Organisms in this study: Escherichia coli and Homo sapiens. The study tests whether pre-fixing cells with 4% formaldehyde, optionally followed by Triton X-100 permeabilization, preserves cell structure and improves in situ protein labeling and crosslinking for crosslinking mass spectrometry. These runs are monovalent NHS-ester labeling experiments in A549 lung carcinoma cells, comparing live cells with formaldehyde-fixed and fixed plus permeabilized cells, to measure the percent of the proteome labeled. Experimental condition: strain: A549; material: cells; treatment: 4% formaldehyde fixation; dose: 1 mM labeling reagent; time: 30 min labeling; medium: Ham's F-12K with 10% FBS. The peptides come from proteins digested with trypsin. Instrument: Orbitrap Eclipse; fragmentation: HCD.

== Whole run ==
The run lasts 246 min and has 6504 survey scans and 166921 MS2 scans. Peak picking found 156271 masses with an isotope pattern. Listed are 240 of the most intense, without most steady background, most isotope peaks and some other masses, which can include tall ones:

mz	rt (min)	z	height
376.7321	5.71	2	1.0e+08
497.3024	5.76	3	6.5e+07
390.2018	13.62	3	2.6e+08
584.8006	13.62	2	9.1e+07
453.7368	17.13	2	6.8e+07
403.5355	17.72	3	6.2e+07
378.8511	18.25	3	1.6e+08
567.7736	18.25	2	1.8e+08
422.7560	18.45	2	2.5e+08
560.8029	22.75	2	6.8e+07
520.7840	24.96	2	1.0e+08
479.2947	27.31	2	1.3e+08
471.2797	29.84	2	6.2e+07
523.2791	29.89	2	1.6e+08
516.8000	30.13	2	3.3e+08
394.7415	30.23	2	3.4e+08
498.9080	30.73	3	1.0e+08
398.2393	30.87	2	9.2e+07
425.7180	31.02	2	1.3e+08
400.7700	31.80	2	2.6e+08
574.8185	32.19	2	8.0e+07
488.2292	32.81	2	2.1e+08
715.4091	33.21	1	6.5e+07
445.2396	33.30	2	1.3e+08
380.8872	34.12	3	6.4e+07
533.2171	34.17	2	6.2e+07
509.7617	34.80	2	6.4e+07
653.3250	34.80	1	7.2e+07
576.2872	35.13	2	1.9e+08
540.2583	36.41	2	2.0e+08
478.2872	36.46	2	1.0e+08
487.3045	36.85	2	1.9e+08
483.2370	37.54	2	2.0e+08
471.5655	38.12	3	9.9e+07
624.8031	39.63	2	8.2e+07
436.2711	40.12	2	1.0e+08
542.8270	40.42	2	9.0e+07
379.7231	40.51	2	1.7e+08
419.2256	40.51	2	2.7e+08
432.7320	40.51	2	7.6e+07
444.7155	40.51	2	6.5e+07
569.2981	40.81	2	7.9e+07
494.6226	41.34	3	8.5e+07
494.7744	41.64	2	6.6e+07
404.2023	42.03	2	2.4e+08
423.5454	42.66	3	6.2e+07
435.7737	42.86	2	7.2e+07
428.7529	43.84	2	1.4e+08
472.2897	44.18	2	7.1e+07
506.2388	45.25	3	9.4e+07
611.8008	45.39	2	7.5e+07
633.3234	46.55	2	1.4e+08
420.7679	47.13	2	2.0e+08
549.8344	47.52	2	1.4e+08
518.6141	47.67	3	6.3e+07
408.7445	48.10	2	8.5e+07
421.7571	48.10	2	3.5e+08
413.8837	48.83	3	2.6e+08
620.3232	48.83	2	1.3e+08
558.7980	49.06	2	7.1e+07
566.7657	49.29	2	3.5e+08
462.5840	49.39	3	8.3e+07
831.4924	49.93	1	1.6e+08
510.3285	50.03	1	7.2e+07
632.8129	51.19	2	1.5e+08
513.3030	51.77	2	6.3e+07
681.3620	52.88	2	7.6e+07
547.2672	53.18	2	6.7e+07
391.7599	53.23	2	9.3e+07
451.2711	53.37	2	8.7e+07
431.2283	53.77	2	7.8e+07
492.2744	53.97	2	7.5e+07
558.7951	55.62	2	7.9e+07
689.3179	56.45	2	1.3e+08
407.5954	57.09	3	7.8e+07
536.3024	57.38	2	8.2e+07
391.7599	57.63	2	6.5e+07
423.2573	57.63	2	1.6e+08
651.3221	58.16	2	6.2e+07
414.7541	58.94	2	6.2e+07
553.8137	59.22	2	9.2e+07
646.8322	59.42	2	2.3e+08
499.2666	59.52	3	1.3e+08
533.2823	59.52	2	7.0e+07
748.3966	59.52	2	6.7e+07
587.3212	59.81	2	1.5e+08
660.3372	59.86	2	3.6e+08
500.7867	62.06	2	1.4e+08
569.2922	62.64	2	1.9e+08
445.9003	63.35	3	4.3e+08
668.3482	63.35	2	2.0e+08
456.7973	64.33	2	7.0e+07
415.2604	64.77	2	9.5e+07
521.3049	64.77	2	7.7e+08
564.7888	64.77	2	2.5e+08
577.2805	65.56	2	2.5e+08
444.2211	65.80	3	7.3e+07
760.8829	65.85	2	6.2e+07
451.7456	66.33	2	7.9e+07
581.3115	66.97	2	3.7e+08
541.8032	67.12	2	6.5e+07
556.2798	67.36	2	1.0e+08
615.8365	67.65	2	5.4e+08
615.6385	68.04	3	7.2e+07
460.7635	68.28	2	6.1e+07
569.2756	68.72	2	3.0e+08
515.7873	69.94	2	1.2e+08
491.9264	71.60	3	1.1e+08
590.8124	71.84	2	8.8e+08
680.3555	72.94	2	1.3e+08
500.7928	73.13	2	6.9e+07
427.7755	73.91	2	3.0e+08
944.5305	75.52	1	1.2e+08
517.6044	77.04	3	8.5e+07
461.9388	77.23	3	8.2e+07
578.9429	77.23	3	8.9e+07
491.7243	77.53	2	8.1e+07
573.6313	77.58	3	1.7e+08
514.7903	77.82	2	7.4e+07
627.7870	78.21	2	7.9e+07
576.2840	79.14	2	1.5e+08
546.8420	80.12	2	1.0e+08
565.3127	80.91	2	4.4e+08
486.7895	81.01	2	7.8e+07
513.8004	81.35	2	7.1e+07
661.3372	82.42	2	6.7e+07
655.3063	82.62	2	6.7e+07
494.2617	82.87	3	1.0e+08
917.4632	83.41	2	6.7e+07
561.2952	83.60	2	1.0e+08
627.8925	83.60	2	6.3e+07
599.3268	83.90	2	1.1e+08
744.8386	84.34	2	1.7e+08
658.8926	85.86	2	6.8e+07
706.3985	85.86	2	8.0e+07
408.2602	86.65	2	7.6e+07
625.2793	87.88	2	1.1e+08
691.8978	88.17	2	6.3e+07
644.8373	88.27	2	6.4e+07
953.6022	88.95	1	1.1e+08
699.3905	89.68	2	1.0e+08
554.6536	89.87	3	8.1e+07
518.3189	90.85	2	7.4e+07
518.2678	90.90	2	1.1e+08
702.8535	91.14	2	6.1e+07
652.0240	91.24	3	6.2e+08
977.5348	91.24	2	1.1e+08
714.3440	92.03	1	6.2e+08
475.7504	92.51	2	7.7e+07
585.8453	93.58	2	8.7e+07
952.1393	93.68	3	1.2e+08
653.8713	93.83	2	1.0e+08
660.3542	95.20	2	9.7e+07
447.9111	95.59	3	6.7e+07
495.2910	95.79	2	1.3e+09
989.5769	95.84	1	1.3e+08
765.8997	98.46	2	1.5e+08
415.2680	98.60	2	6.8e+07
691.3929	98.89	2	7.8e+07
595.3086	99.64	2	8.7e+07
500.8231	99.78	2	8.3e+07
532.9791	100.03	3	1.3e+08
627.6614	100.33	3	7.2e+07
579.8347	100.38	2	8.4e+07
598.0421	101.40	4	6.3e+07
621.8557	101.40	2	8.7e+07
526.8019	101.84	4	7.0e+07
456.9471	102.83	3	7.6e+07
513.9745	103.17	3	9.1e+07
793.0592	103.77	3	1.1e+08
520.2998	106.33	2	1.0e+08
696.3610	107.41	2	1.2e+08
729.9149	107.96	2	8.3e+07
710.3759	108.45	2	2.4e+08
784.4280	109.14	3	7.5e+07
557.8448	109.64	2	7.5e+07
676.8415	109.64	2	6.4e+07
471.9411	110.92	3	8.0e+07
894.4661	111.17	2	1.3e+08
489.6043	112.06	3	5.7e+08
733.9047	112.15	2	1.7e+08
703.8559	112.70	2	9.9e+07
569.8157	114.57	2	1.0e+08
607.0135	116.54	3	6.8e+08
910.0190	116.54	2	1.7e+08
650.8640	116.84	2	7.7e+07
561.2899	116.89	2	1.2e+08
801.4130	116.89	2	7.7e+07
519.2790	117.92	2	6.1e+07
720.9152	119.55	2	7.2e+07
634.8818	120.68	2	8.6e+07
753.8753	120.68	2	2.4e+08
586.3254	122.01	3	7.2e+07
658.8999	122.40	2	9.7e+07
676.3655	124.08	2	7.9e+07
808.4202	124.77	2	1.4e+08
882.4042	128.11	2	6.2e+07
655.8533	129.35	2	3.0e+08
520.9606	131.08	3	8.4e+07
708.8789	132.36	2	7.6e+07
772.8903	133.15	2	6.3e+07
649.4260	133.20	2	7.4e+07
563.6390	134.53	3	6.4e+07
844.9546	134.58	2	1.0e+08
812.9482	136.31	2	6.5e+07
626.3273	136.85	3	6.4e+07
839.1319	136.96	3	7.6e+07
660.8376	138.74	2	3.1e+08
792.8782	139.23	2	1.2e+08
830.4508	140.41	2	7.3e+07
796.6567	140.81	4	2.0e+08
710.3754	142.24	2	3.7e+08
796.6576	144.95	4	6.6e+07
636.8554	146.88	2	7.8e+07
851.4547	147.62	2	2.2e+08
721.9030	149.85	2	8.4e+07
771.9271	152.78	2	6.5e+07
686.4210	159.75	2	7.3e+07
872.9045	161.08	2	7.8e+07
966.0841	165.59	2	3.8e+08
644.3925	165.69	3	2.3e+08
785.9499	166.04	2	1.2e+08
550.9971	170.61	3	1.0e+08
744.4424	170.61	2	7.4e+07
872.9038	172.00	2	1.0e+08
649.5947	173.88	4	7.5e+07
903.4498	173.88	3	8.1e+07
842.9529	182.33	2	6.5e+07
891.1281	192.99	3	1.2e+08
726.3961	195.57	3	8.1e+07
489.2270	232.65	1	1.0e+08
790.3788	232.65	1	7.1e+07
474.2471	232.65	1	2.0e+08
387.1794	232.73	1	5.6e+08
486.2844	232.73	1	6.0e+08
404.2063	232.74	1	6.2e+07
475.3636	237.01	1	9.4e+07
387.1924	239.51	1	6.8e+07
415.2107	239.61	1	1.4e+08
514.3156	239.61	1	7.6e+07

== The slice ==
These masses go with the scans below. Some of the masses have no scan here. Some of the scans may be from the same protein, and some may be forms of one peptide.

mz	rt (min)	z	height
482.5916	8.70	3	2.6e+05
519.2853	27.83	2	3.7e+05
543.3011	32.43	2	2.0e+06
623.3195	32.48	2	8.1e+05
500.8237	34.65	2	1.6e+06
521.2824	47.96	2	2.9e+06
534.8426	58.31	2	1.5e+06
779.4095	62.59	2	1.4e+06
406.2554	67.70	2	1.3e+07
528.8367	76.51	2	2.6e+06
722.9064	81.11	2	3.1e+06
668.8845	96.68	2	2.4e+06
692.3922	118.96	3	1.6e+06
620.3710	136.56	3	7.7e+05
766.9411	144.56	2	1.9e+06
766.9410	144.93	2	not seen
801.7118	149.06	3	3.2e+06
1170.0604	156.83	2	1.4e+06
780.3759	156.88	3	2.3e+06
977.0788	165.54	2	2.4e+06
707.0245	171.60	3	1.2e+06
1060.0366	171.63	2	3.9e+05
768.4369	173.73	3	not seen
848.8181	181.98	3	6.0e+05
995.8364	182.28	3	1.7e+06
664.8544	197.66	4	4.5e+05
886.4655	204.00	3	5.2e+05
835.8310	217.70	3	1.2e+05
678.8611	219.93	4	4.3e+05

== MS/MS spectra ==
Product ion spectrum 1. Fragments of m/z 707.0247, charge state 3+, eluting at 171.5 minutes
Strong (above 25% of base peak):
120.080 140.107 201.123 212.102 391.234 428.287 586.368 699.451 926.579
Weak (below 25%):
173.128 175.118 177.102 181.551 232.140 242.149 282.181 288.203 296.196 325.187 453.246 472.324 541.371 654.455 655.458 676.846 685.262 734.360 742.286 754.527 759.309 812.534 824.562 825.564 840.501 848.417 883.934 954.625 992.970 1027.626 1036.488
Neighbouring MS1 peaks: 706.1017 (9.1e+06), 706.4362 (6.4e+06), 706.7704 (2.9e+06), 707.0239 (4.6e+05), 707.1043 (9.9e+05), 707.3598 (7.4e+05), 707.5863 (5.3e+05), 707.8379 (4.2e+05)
Peaks accounted for:
120.080 → F immonium
175.118 → y1
242.149 → b2
288.203 → y2
472.324 → y3
586.368 → y4
685.262 → b6-NH3
699.451 → y5
742.286 → b7-NH3
759.309 → b7
812.534 → y6
926.579 → y7
1027.626 → y8
Peptide matches: {"QLC[+57.0215]DNAGFDATNILNK[+56.0262]LR": "good, 90%"}
From: T-complex protein 1 subunit eta (CCT7, Q99832)

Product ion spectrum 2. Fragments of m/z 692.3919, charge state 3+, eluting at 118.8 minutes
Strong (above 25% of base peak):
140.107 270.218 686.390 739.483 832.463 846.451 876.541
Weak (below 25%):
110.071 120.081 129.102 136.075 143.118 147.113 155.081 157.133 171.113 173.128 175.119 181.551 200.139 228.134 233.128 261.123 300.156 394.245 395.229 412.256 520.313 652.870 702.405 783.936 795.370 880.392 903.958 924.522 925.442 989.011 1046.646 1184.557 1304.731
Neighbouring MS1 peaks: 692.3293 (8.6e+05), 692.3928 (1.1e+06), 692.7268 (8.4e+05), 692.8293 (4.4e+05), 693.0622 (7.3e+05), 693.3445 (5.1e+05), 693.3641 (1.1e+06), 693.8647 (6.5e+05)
Peaks accounted for:
110.071 → H immonium
136.075 → Y immonium
143.118 → int(GL-CO)
171.113 → int(GL)
175.119 → y1
200.139 → a2
228.134 → b2
233.128 → int(PY-CO)
261.123 → int(PY)
300.156 → int(EGL)
394.245 → b3-H2O
395.229 → b3-NH3
412.256 → b3
652.870 → y11(2+)
686.390 → p-H2O(3+)
702.405 → y12(2+)
739.483 → y6
783.936 → y13(2+)
832.463 → y14(2+)
876.541 → y7
924.522 → y15(2+)
1046.646 → y9
1304.731 → y11
Peptide matches: {"QVK[+56.0262]PYVEEGLHPQIIIR": "good, 90%"}
From: T-complex protein 1 subunit eta (CCT7, Q99832)

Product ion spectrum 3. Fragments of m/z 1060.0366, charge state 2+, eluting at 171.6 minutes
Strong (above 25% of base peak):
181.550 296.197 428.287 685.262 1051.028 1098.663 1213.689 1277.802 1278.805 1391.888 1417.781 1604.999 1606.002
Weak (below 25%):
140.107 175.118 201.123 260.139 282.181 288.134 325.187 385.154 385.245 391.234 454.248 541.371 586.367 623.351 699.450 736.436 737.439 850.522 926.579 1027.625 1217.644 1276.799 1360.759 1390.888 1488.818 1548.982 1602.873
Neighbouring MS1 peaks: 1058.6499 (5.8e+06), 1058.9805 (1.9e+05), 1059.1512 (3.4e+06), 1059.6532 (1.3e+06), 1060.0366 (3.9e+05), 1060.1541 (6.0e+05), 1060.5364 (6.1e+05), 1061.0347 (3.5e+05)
The same neutral mass as scan 1, at another charge and at about the same time. Shared peaks include that scan's y1, y4, y5, y7 and y8.
Peaks accounted for:
175.118 → y1
385.154 → b3-NH3
586.367 → y4
685.262 → b6-NH3
699.450 → y5
926.579 → y7
1027.625 → y8
1051.028 → p-H2O(2+)
1098.663 → y9
1213.689 → y10
1360.759 → y11
1417.781 → y12
1488.818 → y13
1602.873 → y14
Peptide matches: {"QLC[+57.0215]DNAGFDATNILNK[+56.0262]LR": "good, 90%"}
From: T-complex protein 1 subunit eta (CCT7, Q99832)

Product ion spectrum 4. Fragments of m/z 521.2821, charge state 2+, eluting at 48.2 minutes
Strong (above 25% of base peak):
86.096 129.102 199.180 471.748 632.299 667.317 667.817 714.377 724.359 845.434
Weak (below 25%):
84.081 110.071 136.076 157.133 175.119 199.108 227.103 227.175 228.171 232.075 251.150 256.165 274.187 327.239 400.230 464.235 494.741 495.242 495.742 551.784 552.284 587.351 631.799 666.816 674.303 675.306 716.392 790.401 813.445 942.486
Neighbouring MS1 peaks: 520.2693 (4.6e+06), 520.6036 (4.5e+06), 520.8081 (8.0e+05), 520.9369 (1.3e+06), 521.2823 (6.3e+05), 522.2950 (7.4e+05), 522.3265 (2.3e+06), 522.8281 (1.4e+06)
Peaks accounted for:
86.096 → L/I immonium
175.119 → y1
471.748 → y7(2+)
587.351 → y4
716.392 → y5
845.434 → y6
942.486 → y7
Peptide matches: {"VPEEDLK[+56.0262]R": "good, 85%", "something else": "speculative, 15%"}
From: T-complex protein 1 subunit eta (CCT7, Q99832)

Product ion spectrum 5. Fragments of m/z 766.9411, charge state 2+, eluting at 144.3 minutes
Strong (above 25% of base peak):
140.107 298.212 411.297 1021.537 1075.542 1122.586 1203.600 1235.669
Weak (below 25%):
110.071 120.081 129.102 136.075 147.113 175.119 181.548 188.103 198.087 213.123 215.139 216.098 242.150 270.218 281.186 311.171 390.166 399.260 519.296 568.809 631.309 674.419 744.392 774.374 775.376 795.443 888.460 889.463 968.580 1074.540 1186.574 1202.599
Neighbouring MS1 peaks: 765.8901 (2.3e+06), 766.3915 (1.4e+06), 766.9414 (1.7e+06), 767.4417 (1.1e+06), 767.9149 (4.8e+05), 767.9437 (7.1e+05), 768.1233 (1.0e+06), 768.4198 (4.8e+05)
Peaks accounted for:
129.102 → y1-H2O
136.075 → Y immonium
147.113 → y1
215.139 → int(LT)
242.150 → int(LQ)
270.218 → a2
281.186 → b2-NH3
298.212 → b2
390.166 → int(PEY)
399.260 → int(K[+56.0262]LT)
411.297 → b3
519.296 → y4
631.309 → int(PEYLQ)
744.392 → int(PEYLQL)
795.443 → y6
1021.537 → y8
1122.586 → y9
1235.669 → y10
Peptide matches: {"LK[+56.0262]LTPEYLQLMK": "good, 90%"}
From: Erlin-2 (ERLIN2, O94905)

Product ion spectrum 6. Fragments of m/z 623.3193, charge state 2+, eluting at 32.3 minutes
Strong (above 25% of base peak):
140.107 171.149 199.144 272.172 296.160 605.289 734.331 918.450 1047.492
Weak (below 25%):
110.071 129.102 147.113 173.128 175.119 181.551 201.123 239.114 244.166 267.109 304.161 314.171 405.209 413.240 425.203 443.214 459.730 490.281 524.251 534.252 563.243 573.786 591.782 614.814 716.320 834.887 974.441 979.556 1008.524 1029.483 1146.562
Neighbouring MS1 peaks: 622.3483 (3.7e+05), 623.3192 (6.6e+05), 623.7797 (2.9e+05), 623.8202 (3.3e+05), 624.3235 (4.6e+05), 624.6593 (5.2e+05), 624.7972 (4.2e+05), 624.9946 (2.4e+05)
Peaks accounted for:
171.149 → a2
175.119 → y1
199.144 → b2
296.160 → int(EK[+56.0262]-H2O)
304.161 → y2
314.171 → int(EK[+56.0262])
405.209 → y3
413.240 → int(VEK[+56.0262])
425.203 → int(EK[+56.0262]E-H2O)
443.214 → int(EK[+56.0262]E)
459.730 → y7(2+)
524.251 → y8(2+)
534.252 → y4
573.786 → y9(2+)
605.289 → y5
716.320 → y6-H2O
734.331 → y6
918.450 → y7
1029.483 → y8-H2O
1047.492 → y8
1146.562 → y9
Peptide matches: {"VVEK[+56.0262]EAETER": "good, 90%"}
From: Erlin-2 (ERLIN2, O94905) (or a close relative)

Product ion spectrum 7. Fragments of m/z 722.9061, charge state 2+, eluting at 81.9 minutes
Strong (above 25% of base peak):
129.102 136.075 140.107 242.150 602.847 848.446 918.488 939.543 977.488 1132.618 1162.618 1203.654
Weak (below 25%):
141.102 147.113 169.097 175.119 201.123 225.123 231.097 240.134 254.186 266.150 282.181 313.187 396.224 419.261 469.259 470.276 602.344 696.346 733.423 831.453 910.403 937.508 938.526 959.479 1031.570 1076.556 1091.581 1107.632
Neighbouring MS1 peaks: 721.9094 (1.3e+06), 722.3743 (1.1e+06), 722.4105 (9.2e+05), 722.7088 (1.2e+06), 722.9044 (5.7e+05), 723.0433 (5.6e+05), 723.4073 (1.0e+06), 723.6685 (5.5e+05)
Peaks accounted for:
129.102 → y1-H2O
147.113 → y1
225.123 → b2-NH3
242.150 → b2
313.187 → b3
396.224 → b4-H2O
831.453 → y8
918.488 → y9
1031.570 → y10
1132.618 → y11
1203.654 → y12
Peptide matches: {"GK[+56.0262]ATISNDGATILK": "tentative, 40%", "something else": "tentative, 60%"}
From: T-complex protein 1 subunit eta (CCT7, Q99832), if the peptide is right

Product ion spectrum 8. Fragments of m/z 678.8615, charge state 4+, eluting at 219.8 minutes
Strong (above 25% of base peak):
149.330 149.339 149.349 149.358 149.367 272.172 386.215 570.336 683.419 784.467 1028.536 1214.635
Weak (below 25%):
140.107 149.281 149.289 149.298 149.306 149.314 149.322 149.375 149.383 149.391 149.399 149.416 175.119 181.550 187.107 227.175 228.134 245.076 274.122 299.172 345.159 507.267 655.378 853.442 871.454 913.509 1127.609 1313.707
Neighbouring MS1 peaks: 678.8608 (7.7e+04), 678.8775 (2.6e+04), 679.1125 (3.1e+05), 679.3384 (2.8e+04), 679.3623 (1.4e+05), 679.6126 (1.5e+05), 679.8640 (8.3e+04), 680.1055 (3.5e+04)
Peaks accounted for:
175.119 → y1
187.107 → int(VS)
227.175 → int(LI)
228.134 → b2
245.076 → int(DE)
272.172 → y2
274.122 → int(C[+57.0215]L)
299.172 → b3
345.159 → int(AC[+57.0215]L)
386.215 → y3
570.336 → y4
655.378 → b7
683.419 → y5
784.467 → y6
853.442 → b9-H2O
871.454 → b9
913.509 → y7
1028.536 → y8
1127.609 → y9
1214.635 → y10
1313.707 → y11
Peptide matches: {"INALTAASEAAC[+57.0215]LIVSVDETIK[+56.0262]NPR": "good, 90%"}
From: T-complex protein 1 subunit eta (CCT7, Q99832)

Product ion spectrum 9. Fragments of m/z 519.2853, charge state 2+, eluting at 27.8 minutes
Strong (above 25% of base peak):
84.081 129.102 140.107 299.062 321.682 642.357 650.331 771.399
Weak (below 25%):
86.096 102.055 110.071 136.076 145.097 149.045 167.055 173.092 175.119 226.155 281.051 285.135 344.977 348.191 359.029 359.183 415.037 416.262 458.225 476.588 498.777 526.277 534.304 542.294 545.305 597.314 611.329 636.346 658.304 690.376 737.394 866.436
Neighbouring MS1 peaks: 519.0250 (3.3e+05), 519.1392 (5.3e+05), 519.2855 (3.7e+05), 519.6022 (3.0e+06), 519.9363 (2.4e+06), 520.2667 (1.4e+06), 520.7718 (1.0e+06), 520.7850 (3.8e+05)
Peaks accounted for: none
Peptide matches: not identified

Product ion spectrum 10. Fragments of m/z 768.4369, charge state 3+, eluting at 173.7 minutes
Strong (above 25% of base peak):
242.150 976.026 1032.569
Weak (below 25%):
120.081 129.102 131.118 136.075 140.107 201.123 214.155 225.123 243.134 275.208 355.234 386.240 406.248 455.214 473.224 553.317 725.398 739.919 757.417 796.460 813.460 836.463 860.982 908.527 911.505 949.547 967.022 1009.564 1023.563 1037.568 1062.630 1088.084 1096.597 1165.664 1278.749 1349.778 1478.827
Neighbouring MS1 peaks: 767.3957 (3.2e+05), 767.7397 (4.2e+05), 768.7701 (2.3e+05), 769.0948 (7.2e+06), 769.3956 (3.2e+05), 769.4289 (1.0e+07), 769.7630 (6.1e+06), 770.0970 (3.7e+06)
Peaks accounted for:
129.102 → y1-H2O
201.123 → y2-NH3
386.240 → y4
836.463 → y8
949.547 → y9
1009.564 → y19(2+)
1062.630 → y10
Peptide matches: {"ATISNDGATILK[+56.0262]LLDVVHPAAK": "speculative, 35%", "something else": "fair, 65%"}
From: T-complex protein 1 subunit eta (CCT7, Q99832), if the peptide is right

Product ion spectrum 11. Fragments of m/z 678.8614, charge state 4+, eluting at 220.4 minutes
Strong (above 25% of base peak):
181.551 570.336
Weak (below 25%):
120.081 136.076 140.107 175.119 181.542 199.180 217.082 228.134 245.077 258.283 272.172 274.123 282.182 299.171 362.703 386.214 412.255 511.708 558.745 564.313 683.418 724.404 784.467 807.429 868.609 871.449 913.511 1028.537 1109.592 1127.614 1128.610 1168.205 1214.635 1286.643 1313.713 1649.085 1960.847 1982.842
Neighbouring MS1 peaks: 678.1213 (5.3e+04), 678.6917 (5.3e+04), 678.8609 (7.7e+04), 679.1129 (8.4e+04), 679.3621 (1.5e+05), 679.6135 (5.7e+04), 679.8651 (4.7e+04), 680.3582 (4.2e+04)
The same precursor as scan 8. The peaks in common include that scan's y4, y5, y6, y7, y8, y9, y10 and y11.
Peaks accounted for:
175.119 → y1
217.082 → int(SE)
228.134 → b2
245.077 → int(DE)
272.172 → y2
274.123 → int(C[+57.0215]L)
299.171 → b3
386.214 → y3
412.255 → b4
570.336 → y4
683.418 → y5
724.404 → b8-H2O
784.467 → y6
871.449 → b9
913.511 → y7
1028.537 → y8
1109.592 → y9-H2O
1127.614 → y9
1128.610 → y9 13C
1214.635 → y10
1286.643 → b13
1313.713 → y11
Peptide matches: {"INALTAASEAAC[+57.0215]LIVSVDETIK[+56.0262]NPR": "good, 90%"}
From: T-complex protein 1 subunit eta (CCT7, Q99832)

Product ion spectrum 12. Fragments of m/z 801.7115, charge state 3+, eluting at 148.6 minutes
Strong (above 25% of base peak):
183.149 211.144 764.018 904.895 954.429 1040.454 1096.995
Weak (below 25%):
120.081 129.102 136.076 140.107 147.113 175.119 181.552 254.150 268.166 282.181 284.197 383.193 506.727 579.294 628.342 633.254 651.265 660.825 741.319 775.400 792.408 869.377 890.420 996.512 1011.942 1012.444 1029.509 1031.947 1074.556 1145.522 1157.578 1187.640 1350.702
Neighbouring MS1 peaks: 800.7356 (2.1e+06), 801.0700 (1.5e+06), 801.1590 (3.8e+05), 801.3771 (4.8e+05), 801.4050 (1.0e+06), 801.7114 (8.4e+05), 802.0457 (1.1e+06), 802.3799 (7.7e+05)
Peaks accounted for:
120.081 → F immonium
136.076 → Y immonium
175.119 → y1
183.149 → a2
211.144 → b2
268.166 → int(PIG)
383.193 → int(PIGD)
506.727 → y8(2+)
741.319 → y6
764.018 → y20(3+)
869.377 → y14(2+)
904.895 → y15(2+)
954.429 → y16(2+)
1011.942 → y17(2+)
1012.444 → y8
1031.947 → y18-NH3(2+)
1040.454 → y18(2+)
1096.995 → y19(2+)
1145.522 → y20(2+)
Peptide matches: {"LPIGDVATQYFADRDMFC[+57.0215]AGR": "firm, 99%"}
From: T-complex protein 1 subunit eta (CCT7, Q99832)

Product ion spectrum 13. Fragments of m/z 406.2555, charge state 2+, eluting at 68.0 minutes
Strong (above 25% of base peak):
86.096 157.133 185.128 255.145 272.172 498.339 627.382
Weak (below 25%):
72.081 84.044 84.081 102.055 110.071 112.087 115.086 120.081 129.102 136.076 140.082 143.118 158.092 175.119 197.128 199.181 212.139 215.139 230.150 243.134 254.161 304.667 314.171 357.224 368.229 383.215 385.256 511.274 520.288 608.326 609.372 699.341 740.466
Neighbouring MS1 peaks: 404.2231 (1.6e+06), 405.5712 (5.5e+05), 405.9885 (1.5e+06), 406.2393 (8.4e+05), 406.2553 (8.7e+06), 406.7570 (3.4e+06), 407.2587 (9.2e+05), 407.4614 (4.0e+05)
Peaks accounted for:
84.044 → E-H2O immonium
86.096 → L/I immonium
102.055 → E immonium
112.087 → R-NH3 immonium
157.133 → a2
158.092 → y1-NH3
175.119 → y1
185.128 → b2
215.139 → int(LE-CO)
243.134 → int(LE)
254.161 → y2-H2O
255.145 → y2-NH3
272.172 → y2
314.171 → b3
368.229 → y3-NH3
385.256 → y3
498.339 → y4
609.372 → y5-H2O
627.382 → y5
740.466 → y6
Peptide matches: {"ALEIIPR": "good, 95%"}
From: T-complex protein 1 subunit eta (CCT7, Q99832) (or a close relative)
Probable second peptide in the scan: VTRYPILGIPQAHR (4+, m/z 405.99): b3 357.224, y3 383.215, y4 511.274, b4 520.288, y5 608.326

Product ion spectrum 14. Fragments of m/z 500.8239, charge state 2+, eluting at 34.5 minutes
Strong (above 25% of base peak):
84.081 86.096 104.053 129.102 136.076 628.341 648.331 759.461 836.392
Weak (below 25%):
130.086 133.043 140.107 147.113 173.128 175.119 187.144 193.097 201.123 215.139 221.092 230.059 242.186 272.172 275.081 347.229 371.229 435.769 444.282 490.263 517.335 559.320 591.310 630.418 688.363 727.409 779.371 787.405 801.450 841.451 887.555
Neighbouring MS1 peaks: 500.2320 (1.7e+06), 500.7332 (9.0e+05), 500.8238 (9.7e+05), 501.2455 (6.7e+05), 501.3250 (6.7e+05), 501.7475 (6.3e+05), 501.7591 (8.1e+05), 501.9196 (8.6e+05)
Peaks accounted for:
84.081 → K-NH3 immonium
86.096 → L/I immonium
129.102 → y1-H2O
130.086 → y1-NH3
147.113 → y1
215.139 → y4-NH3(2+)
242.186 → b2
347.229 → y3
371.229 → b3
435.769 → y8-NH3(2+)
444.282 → y8(2+)
517.335 → y5
630.418 → y6
759.461 → y7
887.555 → y8
Peptide matches: {"IKEIAVTVK": "firm, 99%"}
From: T-complex protein 1 subunit eta (CCT7, Q99832)
Probable second peptide in the scan: YGMGTSVER (2+, m/z 500.23): y1 175.119, b2 221.092, y4 490.263, y5 591.310, y6 648.331, y7 779.371, y8 836.392

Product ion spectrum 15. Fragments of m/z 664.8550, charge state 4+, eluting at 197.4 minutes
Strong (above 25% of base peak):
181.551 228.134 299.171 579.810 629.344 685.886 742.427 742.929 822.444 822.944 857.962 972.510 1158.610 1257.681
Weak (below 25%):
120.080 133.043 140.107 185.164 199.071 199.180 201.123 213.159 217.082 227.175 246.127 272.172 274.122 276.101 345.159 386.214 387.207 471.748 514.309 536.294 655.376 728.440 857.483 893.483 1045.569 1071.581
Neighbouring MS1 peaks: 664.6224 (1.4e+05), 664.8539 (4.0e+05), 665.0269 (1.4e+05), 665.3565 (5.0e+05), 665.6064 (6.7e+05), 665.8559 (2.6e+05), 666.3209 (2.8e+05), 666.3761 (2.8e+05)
Against scan 11, the neutral mass is about 56.03 Da lighter. Recurring here: scan 11's b2, b3, y2 and y3. Shifted by that mass: scan 11's y4 to 514.309, y6 to 728.440, y7 to 857.483, y8 to 972.510, y9 to 1071.581.
Peaks accounted for:
133.043 → C(cam) immonium
185.164 → int(IV-CO)
199.071 → int(SE-H2O)
199.180 → int(LI-CO)
213.159 → int(IV)
217.082 → int(SE)
227.175 → int(LI)
228.134 → b2
246.127 → int(C[+57.0215]L-CO)
272.172 → y2
274.122 → int(C[+57.0215]L)
299.171 → b3
345.159 → int(AC[+57.0215]L)
386.214 → y3
387.207 → int(C[+57.0215]LI)
514.309 → y4
536.294 → y9(2+)
579.810 → y10(2+)
629.344 → y11(2+)
655.376 → b7
685.886 → y12(2+)
728.440 → y6
742.427 → y13(2+)
742.929 → y13(2+) 13C
822.444 → y14(2+)
822.944 → y14(2+) 13C
857.483 → y7
857.962 → y15(2+)
893.483 → y16(2+)
972.510 → y8
1071.581 → y9
1158.610 → y10
1257.681 → y11
Peptide matches: {"INALTAASEAAC[+57.0215]LIVSVDETIKNPR": "firm, 99%"}
From: T-complex protein 1 subunit eta (CCT7, Q99832)

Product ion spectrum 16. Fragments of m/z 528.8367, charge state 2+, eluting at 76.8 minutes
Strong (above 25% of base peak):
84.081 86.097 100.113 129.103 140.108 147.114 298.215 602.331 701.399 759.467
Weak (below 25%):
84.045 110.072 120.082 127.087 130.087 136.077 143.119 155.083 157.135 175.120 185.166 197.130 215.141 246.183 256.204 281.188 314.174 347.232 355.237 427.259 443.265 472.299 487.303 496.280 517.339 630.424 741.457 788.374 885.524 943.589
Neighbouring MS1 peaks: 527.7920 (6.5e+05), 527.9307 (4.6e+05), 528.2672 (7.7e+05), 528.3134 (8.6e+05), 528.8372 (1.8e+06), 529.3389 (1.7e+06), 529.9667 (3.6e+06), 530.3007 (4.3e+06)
Compared with scan 14, the neutral mass is about 56.03 Da heavier. The peaks in common include scan 14's y1, y3, y5, y6 and y7. Moved by the same mass, divided by the ion's charge: scan 14's b2 to 298.215, b3 to 427.259, y8 to 943.589, y8(2+) to 472.299.
Peaks accounted for:
84.045 → E-H2O immonium
84.081 → K-NH3 immonium
86.097 → L/I immonium
129.103 → y1-H2O
130.087 → y1-NH3
147.114 → y1
215.141 → y4-NH3(2+)
246.183 → y2
281.188 → b2-NH3
298.215 → b2
314.174 → int(K[+56.0262]E)
347.232 → y3
427.259 → b3
472.299 → y8(2+)
517.339 → y5
630.424 → y6
741.457 → y7-H2O
759.467 → y7
943.589 → y8
Peptide matches: {"IK[+56.0262]EIAVTVK": "good, 90%"}
From: T-complex protein 1 subunit eta (CCT7, Q99832)

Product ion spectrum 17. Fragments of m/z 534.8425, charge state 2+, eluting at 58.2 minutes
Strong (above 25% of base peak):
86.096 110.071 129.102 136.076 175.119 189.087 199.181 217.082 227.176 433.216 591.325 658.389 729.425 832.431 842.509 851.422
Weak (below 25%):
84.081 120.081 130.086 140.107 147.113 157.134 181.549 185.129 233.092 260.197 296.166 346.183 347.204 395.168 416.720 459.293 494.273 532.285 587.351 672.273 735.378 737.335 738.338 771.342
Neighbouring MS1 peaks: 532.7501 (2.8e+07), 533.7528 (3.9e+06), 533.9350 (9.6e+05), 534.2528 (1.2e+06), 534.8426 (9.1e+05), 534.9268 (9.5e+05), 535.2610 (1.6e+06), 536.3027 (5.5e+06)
Peaks accounted for:
84.081 → K-NH3 immonium
86.096 → L/I immonium
129.102 → y1-H2O
130.086 → y1-NH3
147.113 → y1
157.134 → int(IA-CO)
185.129 → int(IA)
199.181 → a2
227.176 → b2
459.293 → y3
587.351 → y4
658.389 → y5
729.425 → y6
842.509 → y7
Peptide matches: {"LLIAAQK[+56.0262]QK": "good, 90%"}
From: Erlin-2 (ERLIN2, O94905) (or a close relative)

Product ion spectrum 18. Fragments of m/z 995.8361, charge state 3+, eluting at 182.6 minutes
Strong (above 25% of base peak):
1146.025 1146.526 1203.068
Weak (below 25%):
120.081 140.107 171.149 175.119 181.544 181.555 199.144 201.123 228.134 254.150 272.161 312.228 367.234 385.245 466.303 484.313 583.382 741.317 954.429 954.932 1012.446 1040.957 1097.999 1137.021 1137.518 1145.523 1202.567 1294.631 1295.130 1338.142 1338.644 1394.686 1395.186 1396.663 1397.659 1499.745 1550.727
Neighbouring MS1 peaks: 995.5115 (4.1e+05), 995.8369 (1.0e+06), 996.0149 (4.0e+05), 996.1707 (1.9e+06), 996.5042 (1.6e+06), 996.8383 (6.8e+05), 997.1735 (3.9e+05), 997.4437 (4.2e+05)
Peaks accounted for:
120.081 → F immonium
171.149 → a2
175.119 → y1
199.144 → b2
312.228 → b3
583.382 → b5
741.317 → y6
954.429 → y16(2+)
1012.446 → y8
1145.523 → y20(2+)
Peptide matches: {"VVLSK[+56.0262]LPIGDVATQYFADRDMFC[+57.0215]AGR": "tentative, 40%", "something else": "tentative, 60%"}
From: T-complex protein 1 subunit eta (CCT7, Q99832), if the peptide is right

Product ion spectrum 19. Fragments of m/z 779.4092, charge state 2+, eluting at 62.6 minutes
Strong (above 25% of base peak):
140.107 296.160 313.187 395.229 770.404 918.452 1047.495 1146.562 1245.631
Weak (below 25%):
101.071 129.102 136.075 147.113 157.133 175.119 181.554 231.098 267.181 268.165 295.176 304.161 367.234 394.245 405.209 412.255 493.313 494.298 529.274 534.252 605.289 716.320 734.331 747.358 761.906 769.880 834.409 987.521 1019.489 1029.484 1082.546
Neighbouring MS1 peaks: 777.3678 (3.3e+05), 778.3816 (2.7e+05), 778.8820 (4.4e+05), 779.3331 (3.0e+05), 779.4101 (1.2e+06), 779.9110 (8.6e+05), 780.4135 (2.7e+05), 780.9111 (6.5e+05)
Relative to scan 6, this peptide measures about 312.18 Da heavier. The peaks in common include scan 6's y2, y3, y4, y5, y6, y7, y8 and y9.
Peaks accounted for:
101.071 → a1
175.119 → y1
231.098 → int(ET)
295.176 → b2-H2O
296.160 → b2-NH3
304.161 → y2
313.187 → b2
394.245 → b3-H2O
395.229 → b3-NH3
405.209 → y3
412.255 → b3
493.313 → b4-H2O
494.298 → b4-NH3
534.252 → y4
605.289 → y5
716.320 → y6-H2O
734.331 → y6
770.404 → p-H2O(2+)
918.452 → y7
1029.484 → y8-H2O
1047.495 → y8
1146.562 → y9
1245.631 → y10
Peptide matches: {"QK[+56.0262]VVEK[+56.0262]EAETER": "good, 90%"}
From: Erlin-2 (ERLIN2, O94905) (or a close relative)

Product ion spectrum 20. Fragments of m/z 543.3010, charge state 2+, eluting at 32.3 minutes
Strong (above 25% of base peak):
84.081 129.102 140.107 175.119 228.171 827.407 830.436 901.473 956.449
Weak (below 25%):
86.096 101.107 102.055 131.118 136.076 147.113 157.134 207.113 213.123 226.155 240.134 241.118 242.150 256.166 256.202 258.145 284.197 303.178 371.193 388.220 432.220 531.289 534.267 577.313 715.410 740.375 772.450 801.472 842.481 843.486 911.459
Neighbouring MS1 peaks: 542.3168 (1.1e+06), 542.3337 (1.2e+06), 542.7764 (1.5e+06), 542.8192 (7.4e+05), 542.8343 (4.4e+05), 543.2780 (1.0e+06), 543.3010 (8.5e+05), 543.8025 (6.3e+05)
Peaks accounted for:
102.055 → E immonium
157.134 → a1
175.119 → y1
228.171 → a2
256.166 → b2
303.178 → y2
371.193 → b3
432.220 → y3
531.289 → y4
715.410 → y5
830.436 → y6
901.473 → y7
Peptide matches: {"K[+56.0262]ADK[+56.0262]VEQR": "good, 85%", "something else": "speculative, 15%"}
From: T-complex protein 1 subunit eta (CCT7, Q99832)

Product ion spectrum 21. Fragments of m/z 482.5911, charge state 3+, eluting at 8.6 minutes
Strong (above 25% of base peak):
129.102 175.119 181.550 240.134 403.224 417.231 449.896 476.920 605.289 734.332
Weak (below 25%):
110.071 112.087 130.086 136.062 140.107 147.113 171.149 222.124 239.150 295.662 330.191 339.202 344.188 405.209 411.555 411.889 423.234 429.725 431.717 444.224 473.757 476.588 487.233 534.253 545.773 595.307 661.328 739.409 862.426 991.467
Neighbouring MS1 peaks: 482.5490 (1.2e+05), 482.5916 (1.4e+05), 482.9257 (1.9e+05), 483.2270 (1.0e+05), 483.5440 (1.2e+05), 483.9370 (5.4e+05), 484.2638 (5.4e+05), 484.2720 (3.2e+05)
Relative to scan 19, the neutral mass is about 112.05 Da lighter. Shared peaks include that scan's y1, y3, y4, y5 and y6.
Peaks accounted for:
112.087 → R-NH3 immonium
175.119 → y1
239.150 → b2-H2O
240.134 → b2-NH3
339.202 → b3-NH3
405.209 → y3
431.717 → y7(2+)
476.588 → p-H2O(3+)
476.920 → p-NH3(3+)
487.233 → y8-H2O(2+)
534.253 → y4
545.773 → y9(2+)
595.307 → y10(2+)
605.289 → y5
734.332 → y6
862.426 → y7
991.467 → y8
Peptide matches: {"QKVVEKEAETER": "firm, 99%"}
From: Erlin-2 (ERLIN2, O94905) (or a close relative)

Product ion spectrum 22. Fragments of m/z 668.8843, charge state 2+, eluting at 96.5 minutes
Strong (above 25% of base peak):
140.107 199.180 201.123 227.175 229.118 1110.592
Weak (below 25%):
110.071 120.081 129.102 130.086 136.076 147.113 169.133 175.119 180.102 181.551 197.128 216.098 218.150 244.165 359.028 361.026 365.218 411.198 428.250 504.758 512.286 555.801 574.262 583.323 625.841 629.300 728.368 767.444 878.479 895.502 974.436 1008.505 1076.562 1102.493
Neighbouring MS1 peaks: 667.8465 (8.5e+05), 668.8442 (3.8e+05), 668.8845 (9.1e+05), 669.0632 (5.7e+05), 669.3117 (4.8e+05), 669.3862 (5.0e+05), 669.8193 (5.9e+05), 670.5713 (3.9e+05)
Peaks accounted for:
120.081 → F immonium
129.102 → y1-H2O
130.086 → y1-NH3
147.113 → y1
199.180 → a2
201.123 → y2-NH3
216.098 → int(SQ)
218.150 → y2
227.175 → b2
365.218 → y3
512.286 → y4
555.801 → y9(2+)
583.323 → y5
767.444 → y6
878.479 → y7-NH3
895.502 → y7
1110.592 → y9
Peptide matches: {"LISQQK[+56.0262]AFFAK": "good, 90%"}
From: T-complex protein 1 subunit eta (CCT7, Q99832)

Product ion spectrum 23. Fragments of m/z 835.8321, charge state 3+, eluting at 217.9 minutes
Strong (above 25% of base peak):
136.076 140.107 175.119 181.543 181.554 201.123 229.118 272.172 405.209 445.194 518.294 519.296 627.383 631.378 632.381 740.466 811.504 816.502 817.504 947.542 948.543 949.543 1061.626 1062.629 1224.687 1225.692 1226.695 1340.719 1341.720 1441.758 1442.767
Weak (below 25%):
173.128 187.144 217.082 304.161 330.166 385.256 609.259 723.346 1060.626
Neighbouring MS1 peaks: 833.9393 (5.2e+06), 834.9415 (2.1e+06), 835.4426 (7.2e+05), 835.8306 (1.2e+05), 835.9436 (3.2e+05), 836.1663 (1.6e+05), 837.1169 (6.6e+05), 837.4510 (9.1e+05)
Peaks accounted for:
136.076 → Y immonium
175.119 → y1
187.144 → a2
272.172 → y2
385.256 → y3
627.383 → y5
740.466 → y6
811.504 → y7
1060.626 → y18-NH3(2+)
Peptide matches: {"TIPGK[+56.0262]QQLLIGAYAK[+56.0262]ALEIIPR": "speculative, 35%", "something else": "fair, 65%"}
From: T-complex protein 1 subunit eta (CCT7, Q99832), if the peptide is right

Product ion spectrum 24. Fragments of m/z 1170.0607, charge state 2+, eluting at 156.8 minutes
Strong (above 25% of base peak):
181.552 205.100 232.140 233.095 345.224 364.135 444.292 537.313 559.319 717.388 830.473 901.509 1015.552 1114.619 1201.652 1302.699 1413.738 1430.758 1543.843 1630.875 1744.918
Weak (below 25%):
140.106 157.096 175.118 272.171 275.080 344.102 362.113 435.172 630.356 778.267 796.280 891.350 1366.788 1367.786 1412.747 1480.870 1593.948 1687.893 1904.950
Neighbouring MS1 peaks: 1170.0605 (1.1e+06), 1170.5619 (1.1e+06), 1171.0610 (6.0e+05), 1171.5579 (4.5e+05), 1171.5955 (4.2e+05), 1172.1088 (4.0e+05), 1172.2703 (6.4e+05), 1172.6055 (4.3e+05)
Peaks accounted for:
175.118 → y1
205.100 → a2
232.140 → y2
233.095 → b2
275.080 → int(C[+57.0215]GG)
345.224 → y3
362.113 → int(C[+57.0215]GGS)
364.135 → b3
435.172 → b4
444.292 → y4
559.319 → y5
630.356 → y6
717.388 → y7
778.267 → b8-H2O
796.280 → b8
830.473 → y8
891.350 → b9-H2O
901.509 → y9
1015.552 → y10
1114.619 → y11
1201.652 → y12
1302.699 → y13
1412.747 → y14-H2O
1413.738 → y14-NH3
1430.758 → y14
1543.843 → y15
1630.875 → y16
1687.893 → y17
1744.918 → y18
1904.950 → y19
Peptide matches: {"TMMAC[+57.0215]GGSIQTSVNALSADVLGR": "firm, 99%"}
From: T-complex protein 1 subunit eta (CCT7, Q99832)

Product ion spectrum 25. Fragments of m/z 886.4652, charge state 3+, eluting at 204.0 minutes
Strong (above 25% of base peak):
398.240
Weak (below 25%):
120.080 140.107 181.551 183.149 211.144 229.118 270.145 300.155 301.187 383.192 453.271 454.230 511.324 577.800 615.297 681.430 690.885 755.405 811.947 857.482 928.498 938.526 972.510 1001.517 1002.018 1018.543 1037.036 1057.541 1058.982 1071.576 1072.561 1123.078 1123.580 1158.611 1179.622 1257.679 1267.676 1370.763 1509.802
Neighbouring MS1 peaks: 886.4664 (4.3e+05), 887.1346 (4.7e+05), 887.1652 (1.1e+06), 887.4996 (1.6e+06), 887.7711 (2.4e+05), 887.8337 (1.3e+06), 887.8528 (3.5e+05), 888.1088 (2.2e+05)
Compared with scan 15, this peptide measures about 0.98 Da heavier. The peaks in common include scan 15's y7, y8, y9, y10 and y11. Shifted by that mass: scan 15's b2 to 229.118, b3 to 300.155.
Peaks accounted for:
229.118 → b2
300.155 → b3
857.482 → y7
972.510 → y8
1001.517 → y18(2+)
1002.018 → y18(2+) 13C
1037.036 → y19(2+)
1071.576 → y9
1072.561 → y20(2+)
1123.078 → y21(2+)
1123.580 → y21(2+) 13C
1158.611 → y10
1179.622 → y22(2+)
1257.679 → y11
1370.763 → y12
Peptide matches: {"IN[+0.9840]ALTAASEAAC[+57.0215]LIVSVDETIKNPR": "firm, 98%"}
From: T-complex protein 1 subunit eta (CCT7, Q99832)

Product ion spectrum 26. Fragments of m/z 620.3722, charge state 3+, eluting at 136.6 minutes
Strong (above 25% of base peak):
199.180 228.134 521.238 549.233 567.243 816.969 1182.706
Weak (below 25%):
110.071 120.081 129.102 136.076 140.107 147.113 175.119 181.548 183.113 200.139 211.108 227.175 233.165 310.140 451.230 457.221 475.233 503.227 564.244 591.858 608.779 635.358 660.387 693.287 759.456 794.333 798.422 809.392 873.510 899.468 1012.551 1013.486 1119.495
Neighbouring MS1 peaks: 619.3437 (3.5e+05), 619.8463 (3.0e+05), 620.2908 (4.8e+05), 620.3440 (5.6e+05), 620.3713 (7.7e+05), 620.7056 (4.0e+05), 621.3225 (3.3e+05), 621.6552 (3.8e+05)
Peaks accounted for:
110.071 → H immonium
129.102 → y1-H2O
147.113 → y1
199.180 → a2
200.139 → y2-H2O
227.175 → b2
451.230 → int(DVVH)
591.858 → y11(2+)
660.387 → y12(2+)
759.456 → y7
816.969 → y15(2+)
873.510 → y16(2+)
1182.706 → y11
Peptide matches: {"LLDVVHPAAK[+56.0262]TLVDIAK": "speculative, 30%", "something else": "fair, 70%"}
From: T-complex protein 1 subunit eta (CCT7, Q99832), if the peptide is right

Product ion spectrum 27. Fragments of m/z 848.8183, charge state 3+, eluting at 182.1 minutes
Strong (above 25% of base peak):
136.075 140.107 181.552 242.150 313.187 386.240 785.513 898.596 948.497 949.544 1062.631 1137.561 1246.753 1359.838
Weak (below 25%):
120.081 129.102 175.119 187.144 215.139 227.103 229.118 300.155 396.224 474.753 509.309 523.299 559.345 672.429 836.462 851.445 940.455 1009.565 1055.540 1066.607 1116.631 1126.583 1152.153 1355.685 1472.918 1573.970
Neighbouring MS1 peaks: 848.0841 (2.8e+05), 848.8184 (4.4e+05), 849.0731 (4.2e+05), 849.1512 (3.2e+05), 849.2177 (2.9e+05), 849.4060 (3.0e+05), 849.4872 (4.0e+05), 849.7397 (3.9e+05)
Peaks accounted for:
129.102 → y1-H2O
187.144 → int(TI-CO)
215.139 → int(TI)
229.118 → int(LD)
242.150 → b2
313.187 → b3
386.240 → y4
396.224 → b4-H2O
509.309 → b5-H2O
523.299 → y5
836.462 → y8
949.544 → y9
1009.565 → y19(2+)
1062.631 → y10
1116.631 → y21(2+)
1152.153 → y22(2+)
1246.753 → y11
1359.838 → y12
1472.918 → y13
1573.970 → y14
Peptide matches: {"GK[+56.0262]ATISNDGATILK[+56.0262]LLDVVHPAAK": "good, 90%"}
From: T-complex protein 1 subunit eta (CCT7, Q99832)

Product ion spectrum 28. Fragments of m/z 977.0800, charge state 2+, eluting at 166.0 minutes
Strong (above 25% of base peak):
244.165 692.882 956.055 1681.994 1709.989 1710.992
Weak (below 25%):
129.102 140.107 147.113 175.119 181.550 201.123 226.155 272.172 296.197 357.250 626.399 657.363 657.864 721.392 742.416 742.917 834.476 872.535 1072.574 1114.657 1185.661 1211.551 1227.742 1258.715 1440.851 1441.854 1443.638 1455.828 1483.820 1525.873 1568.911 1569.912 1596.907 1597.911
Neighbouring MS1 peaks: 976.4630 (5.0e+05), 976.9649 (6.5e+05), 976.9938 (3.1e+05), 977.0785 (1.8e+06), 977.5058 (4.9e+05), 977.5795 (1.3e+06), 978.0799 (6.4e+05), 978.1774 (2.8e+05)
Peaks accounted for: none
Peptide matches: none found

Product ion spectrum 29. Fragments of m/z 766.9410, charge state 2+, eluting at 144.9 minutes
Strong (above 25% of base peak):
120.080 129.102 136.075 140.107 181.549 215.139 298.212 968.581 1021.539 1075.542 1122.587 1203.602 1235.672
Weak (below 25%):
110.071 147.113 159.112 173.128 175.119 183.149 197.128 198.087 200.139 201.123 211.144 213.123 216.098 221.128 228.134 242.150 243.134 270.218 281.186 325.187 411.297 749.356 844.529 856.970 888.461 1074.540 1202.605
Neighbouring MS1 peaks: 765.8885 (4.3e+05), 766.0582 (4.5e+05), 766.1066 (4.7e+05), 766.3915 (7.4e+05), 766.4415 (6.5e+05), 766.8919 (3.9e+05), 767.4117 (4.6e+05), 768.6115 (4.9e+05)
Peaks accounted for:
129.102 → y1-H2O
136.075 → Y immonium
147.113 → y1
270.218 → a2
281.186 → b2-NH3
298.212 → b2
411.297 → b3
1021.539 → y8
1122.587 → y9
1235.672 → y10
Peptide matches: {"LK[+56.0262]LTPEYLQLMK": "tentative, 40%", "something else": "tentative, 60%"}
From: Erlin-2 (ERLIN2, O94905), if the peptide is right

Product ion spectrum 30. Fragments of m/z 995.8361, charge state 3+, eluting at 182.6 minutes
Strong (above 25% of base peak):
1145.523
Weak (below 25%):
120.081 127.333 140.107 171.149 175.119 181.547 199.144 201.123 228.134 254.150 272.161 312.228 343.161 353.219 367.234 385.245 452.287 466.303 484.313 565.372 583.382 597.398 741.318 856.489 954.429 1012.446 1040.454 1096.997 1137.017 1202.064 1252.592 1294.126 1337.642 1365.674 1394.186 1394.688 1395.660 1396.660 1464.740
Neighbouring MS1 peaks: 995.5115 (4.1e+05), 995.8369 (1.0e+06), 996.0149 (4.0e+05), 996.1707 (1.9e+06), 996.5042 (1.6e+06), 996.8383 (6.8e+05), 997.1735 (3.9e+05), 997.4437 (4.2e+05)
Peaks accounted for:
120.081 → F immonium
171.149 → a2
175.119 → y1
199.144 → b2
201.123 → int(LS)
254.150 → int(SK[+56.0262]-H2O)
272.161 → int(SK[+56.0262])
312.228 → b3
343.161 → int(GDVA)
367.234 → int(LSK[+56.0262]-H2O)
385.245 → int(LSK[+56.0262])
484.313 → int(VLSK[+56.0262])
565.372 → b5-H2O
583.382 → b5
741.318 → y6
954.429 → y16(2+)
1012.446 → y8
1040.454 → y18(2+)
1096.997 → y19(2+)
1137.017 → y20-NH3(2+)
1145.523 → y20(2+)
1202.064 → y21(2+)
1294.126 → y22(2+)
1337.642 → y23(2+)
1394.186 → y24(2+)
1394.688 → y24(2+) 13C
Peptide matches: {"VVLSK[+56.0262]LPIGDVATQYFADRDMFC[+57.0215]AGR": "tentative, 40%", "something else": "tentative, 60%"}
From: T-complex protein 1 subunit eta (CCT7, Q99832), if the peptide is right

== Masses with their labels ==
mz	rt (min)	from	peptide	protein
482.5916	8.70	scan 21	QKVVEKEAETER	ERLIN2 (or a close relative)
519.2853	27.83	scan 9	unknown	-
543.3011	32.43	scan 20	K[+56.0262]ADK[+56.0262]VEQR	CCT7
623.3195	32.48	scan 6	VVEK[+56.0262]EAETER	ERLIN2 (or a close relative)
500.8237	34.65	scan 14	IKEIAVTVK	CCT7
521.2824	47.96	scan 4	VPEEDLK[+56.0262]R	CCT7
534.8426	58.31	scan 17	LLIAAQK[+56.0262]QK	ERLIN2 (or a close relative)
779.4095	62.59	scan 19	QK[+56.0262]VVEK[+56.0262]EAETER	ERLIN2 (or a close relative)
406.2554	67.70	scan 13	ALEIIPR	CCT7 (or a close relative)
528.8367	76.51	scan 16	IK[+56.0262]EIAVTVK	CCT7
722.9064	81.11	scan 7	GK[+56.0262]ATISNDGATILK (only a guess)	CCT7, if the peptide is right
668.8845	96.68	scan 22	LISQQK[+56.0262]AFFAK	CCT7
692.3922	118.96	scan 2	QVK[+56.0262]PYVEEGLHPQIIIR	CCT7
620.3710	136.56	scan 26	LLDVVHPAAK[+56.0262]TLVDIAK (only a guess)	CCT7, if the peptide is right
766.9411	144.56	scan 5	LK[+56.0262]LTPEYLQLMK	ERLIN2
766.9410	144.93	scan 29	LK[+56.0262]LTPEYLQLMK (only a guess)	ERLIN2, if the peptide is right
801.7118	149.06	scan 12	LPIGDVATQYFADRDMFC[+57.0215]AGR	CCT7
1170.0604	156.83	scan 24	TMMAC[+57.0215]GGSIQTSVNALSADVLGR	CCT7
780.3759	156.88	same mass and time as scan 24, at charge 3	TMMAC[+57.0215]GGSIQTSVNALSADVLGR	CCT7
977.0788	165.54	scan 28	unknown	-
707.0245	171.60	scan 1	QLC[+57.0215]DNAGFDATNILNK[+56.0262]LR	CCT7
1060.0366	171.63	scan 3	QLC[+57.0215]DNAGFDATNILNK[+56.0262]LR	CCT7
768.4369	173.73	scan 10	ATISNDGATILK[+56.0262]LLDVVHPAAK (only a guess)	CCT7, if the peptide is right
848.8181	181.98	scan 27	GK[+56.0262]ATISNDGATILK[+56.0262]LLDVVHPAAK	CCT7
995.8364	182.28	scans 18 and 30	VVLSK[+56.0262]LPIGDVATQYFADRDMFC[+57.0215]AGR (only a guess)	CCT7, if the peptide is right
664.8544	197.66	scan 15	INALTAASEAAC[+57.0215]LIVSVDETIKNPR	CCT7
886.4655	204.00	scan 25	IN[+0.9840]ALTAASEAAC[+57.0215]LIVSVDETIKNPR	CCT7
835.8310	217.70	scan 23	TIPGK[+56.0262]QQLLIGAYAK[+56.0262]ALEIIPR (only a guess)	CCT7, if the peptide is right
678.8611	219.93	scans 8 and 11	INALTAASEAAC[+57.0215]LIVSVDETIK[+56.0262]NPR	CCT7

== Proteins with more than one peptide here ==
- Scans 1, 2, 3, 4, 8, 11, 12, 13, 14, 15, 16, 20, 22, 24, 25 and 27: 11 peptides of T-complex protein 1 subunit eta (CCT7, Q99832). These scans cover residues 54-77, 107-123, 136-152, 167-177, 293-344, 441-465 and 500-524 of its 543 residues. 1 of the peptides could also come from a close relative. Scans 7, 10, 18, 23, 26 and 30 may belong here too.
- Scans 5, 6, 17, 19 and 21: 4 peptides of Erlin-2 (ERLIN2, O94905). These scans cover residues 193-211 and 274-285 of its 339 residues. 3 of the peptides could also come from a close relative. Scan 29 may belong here too.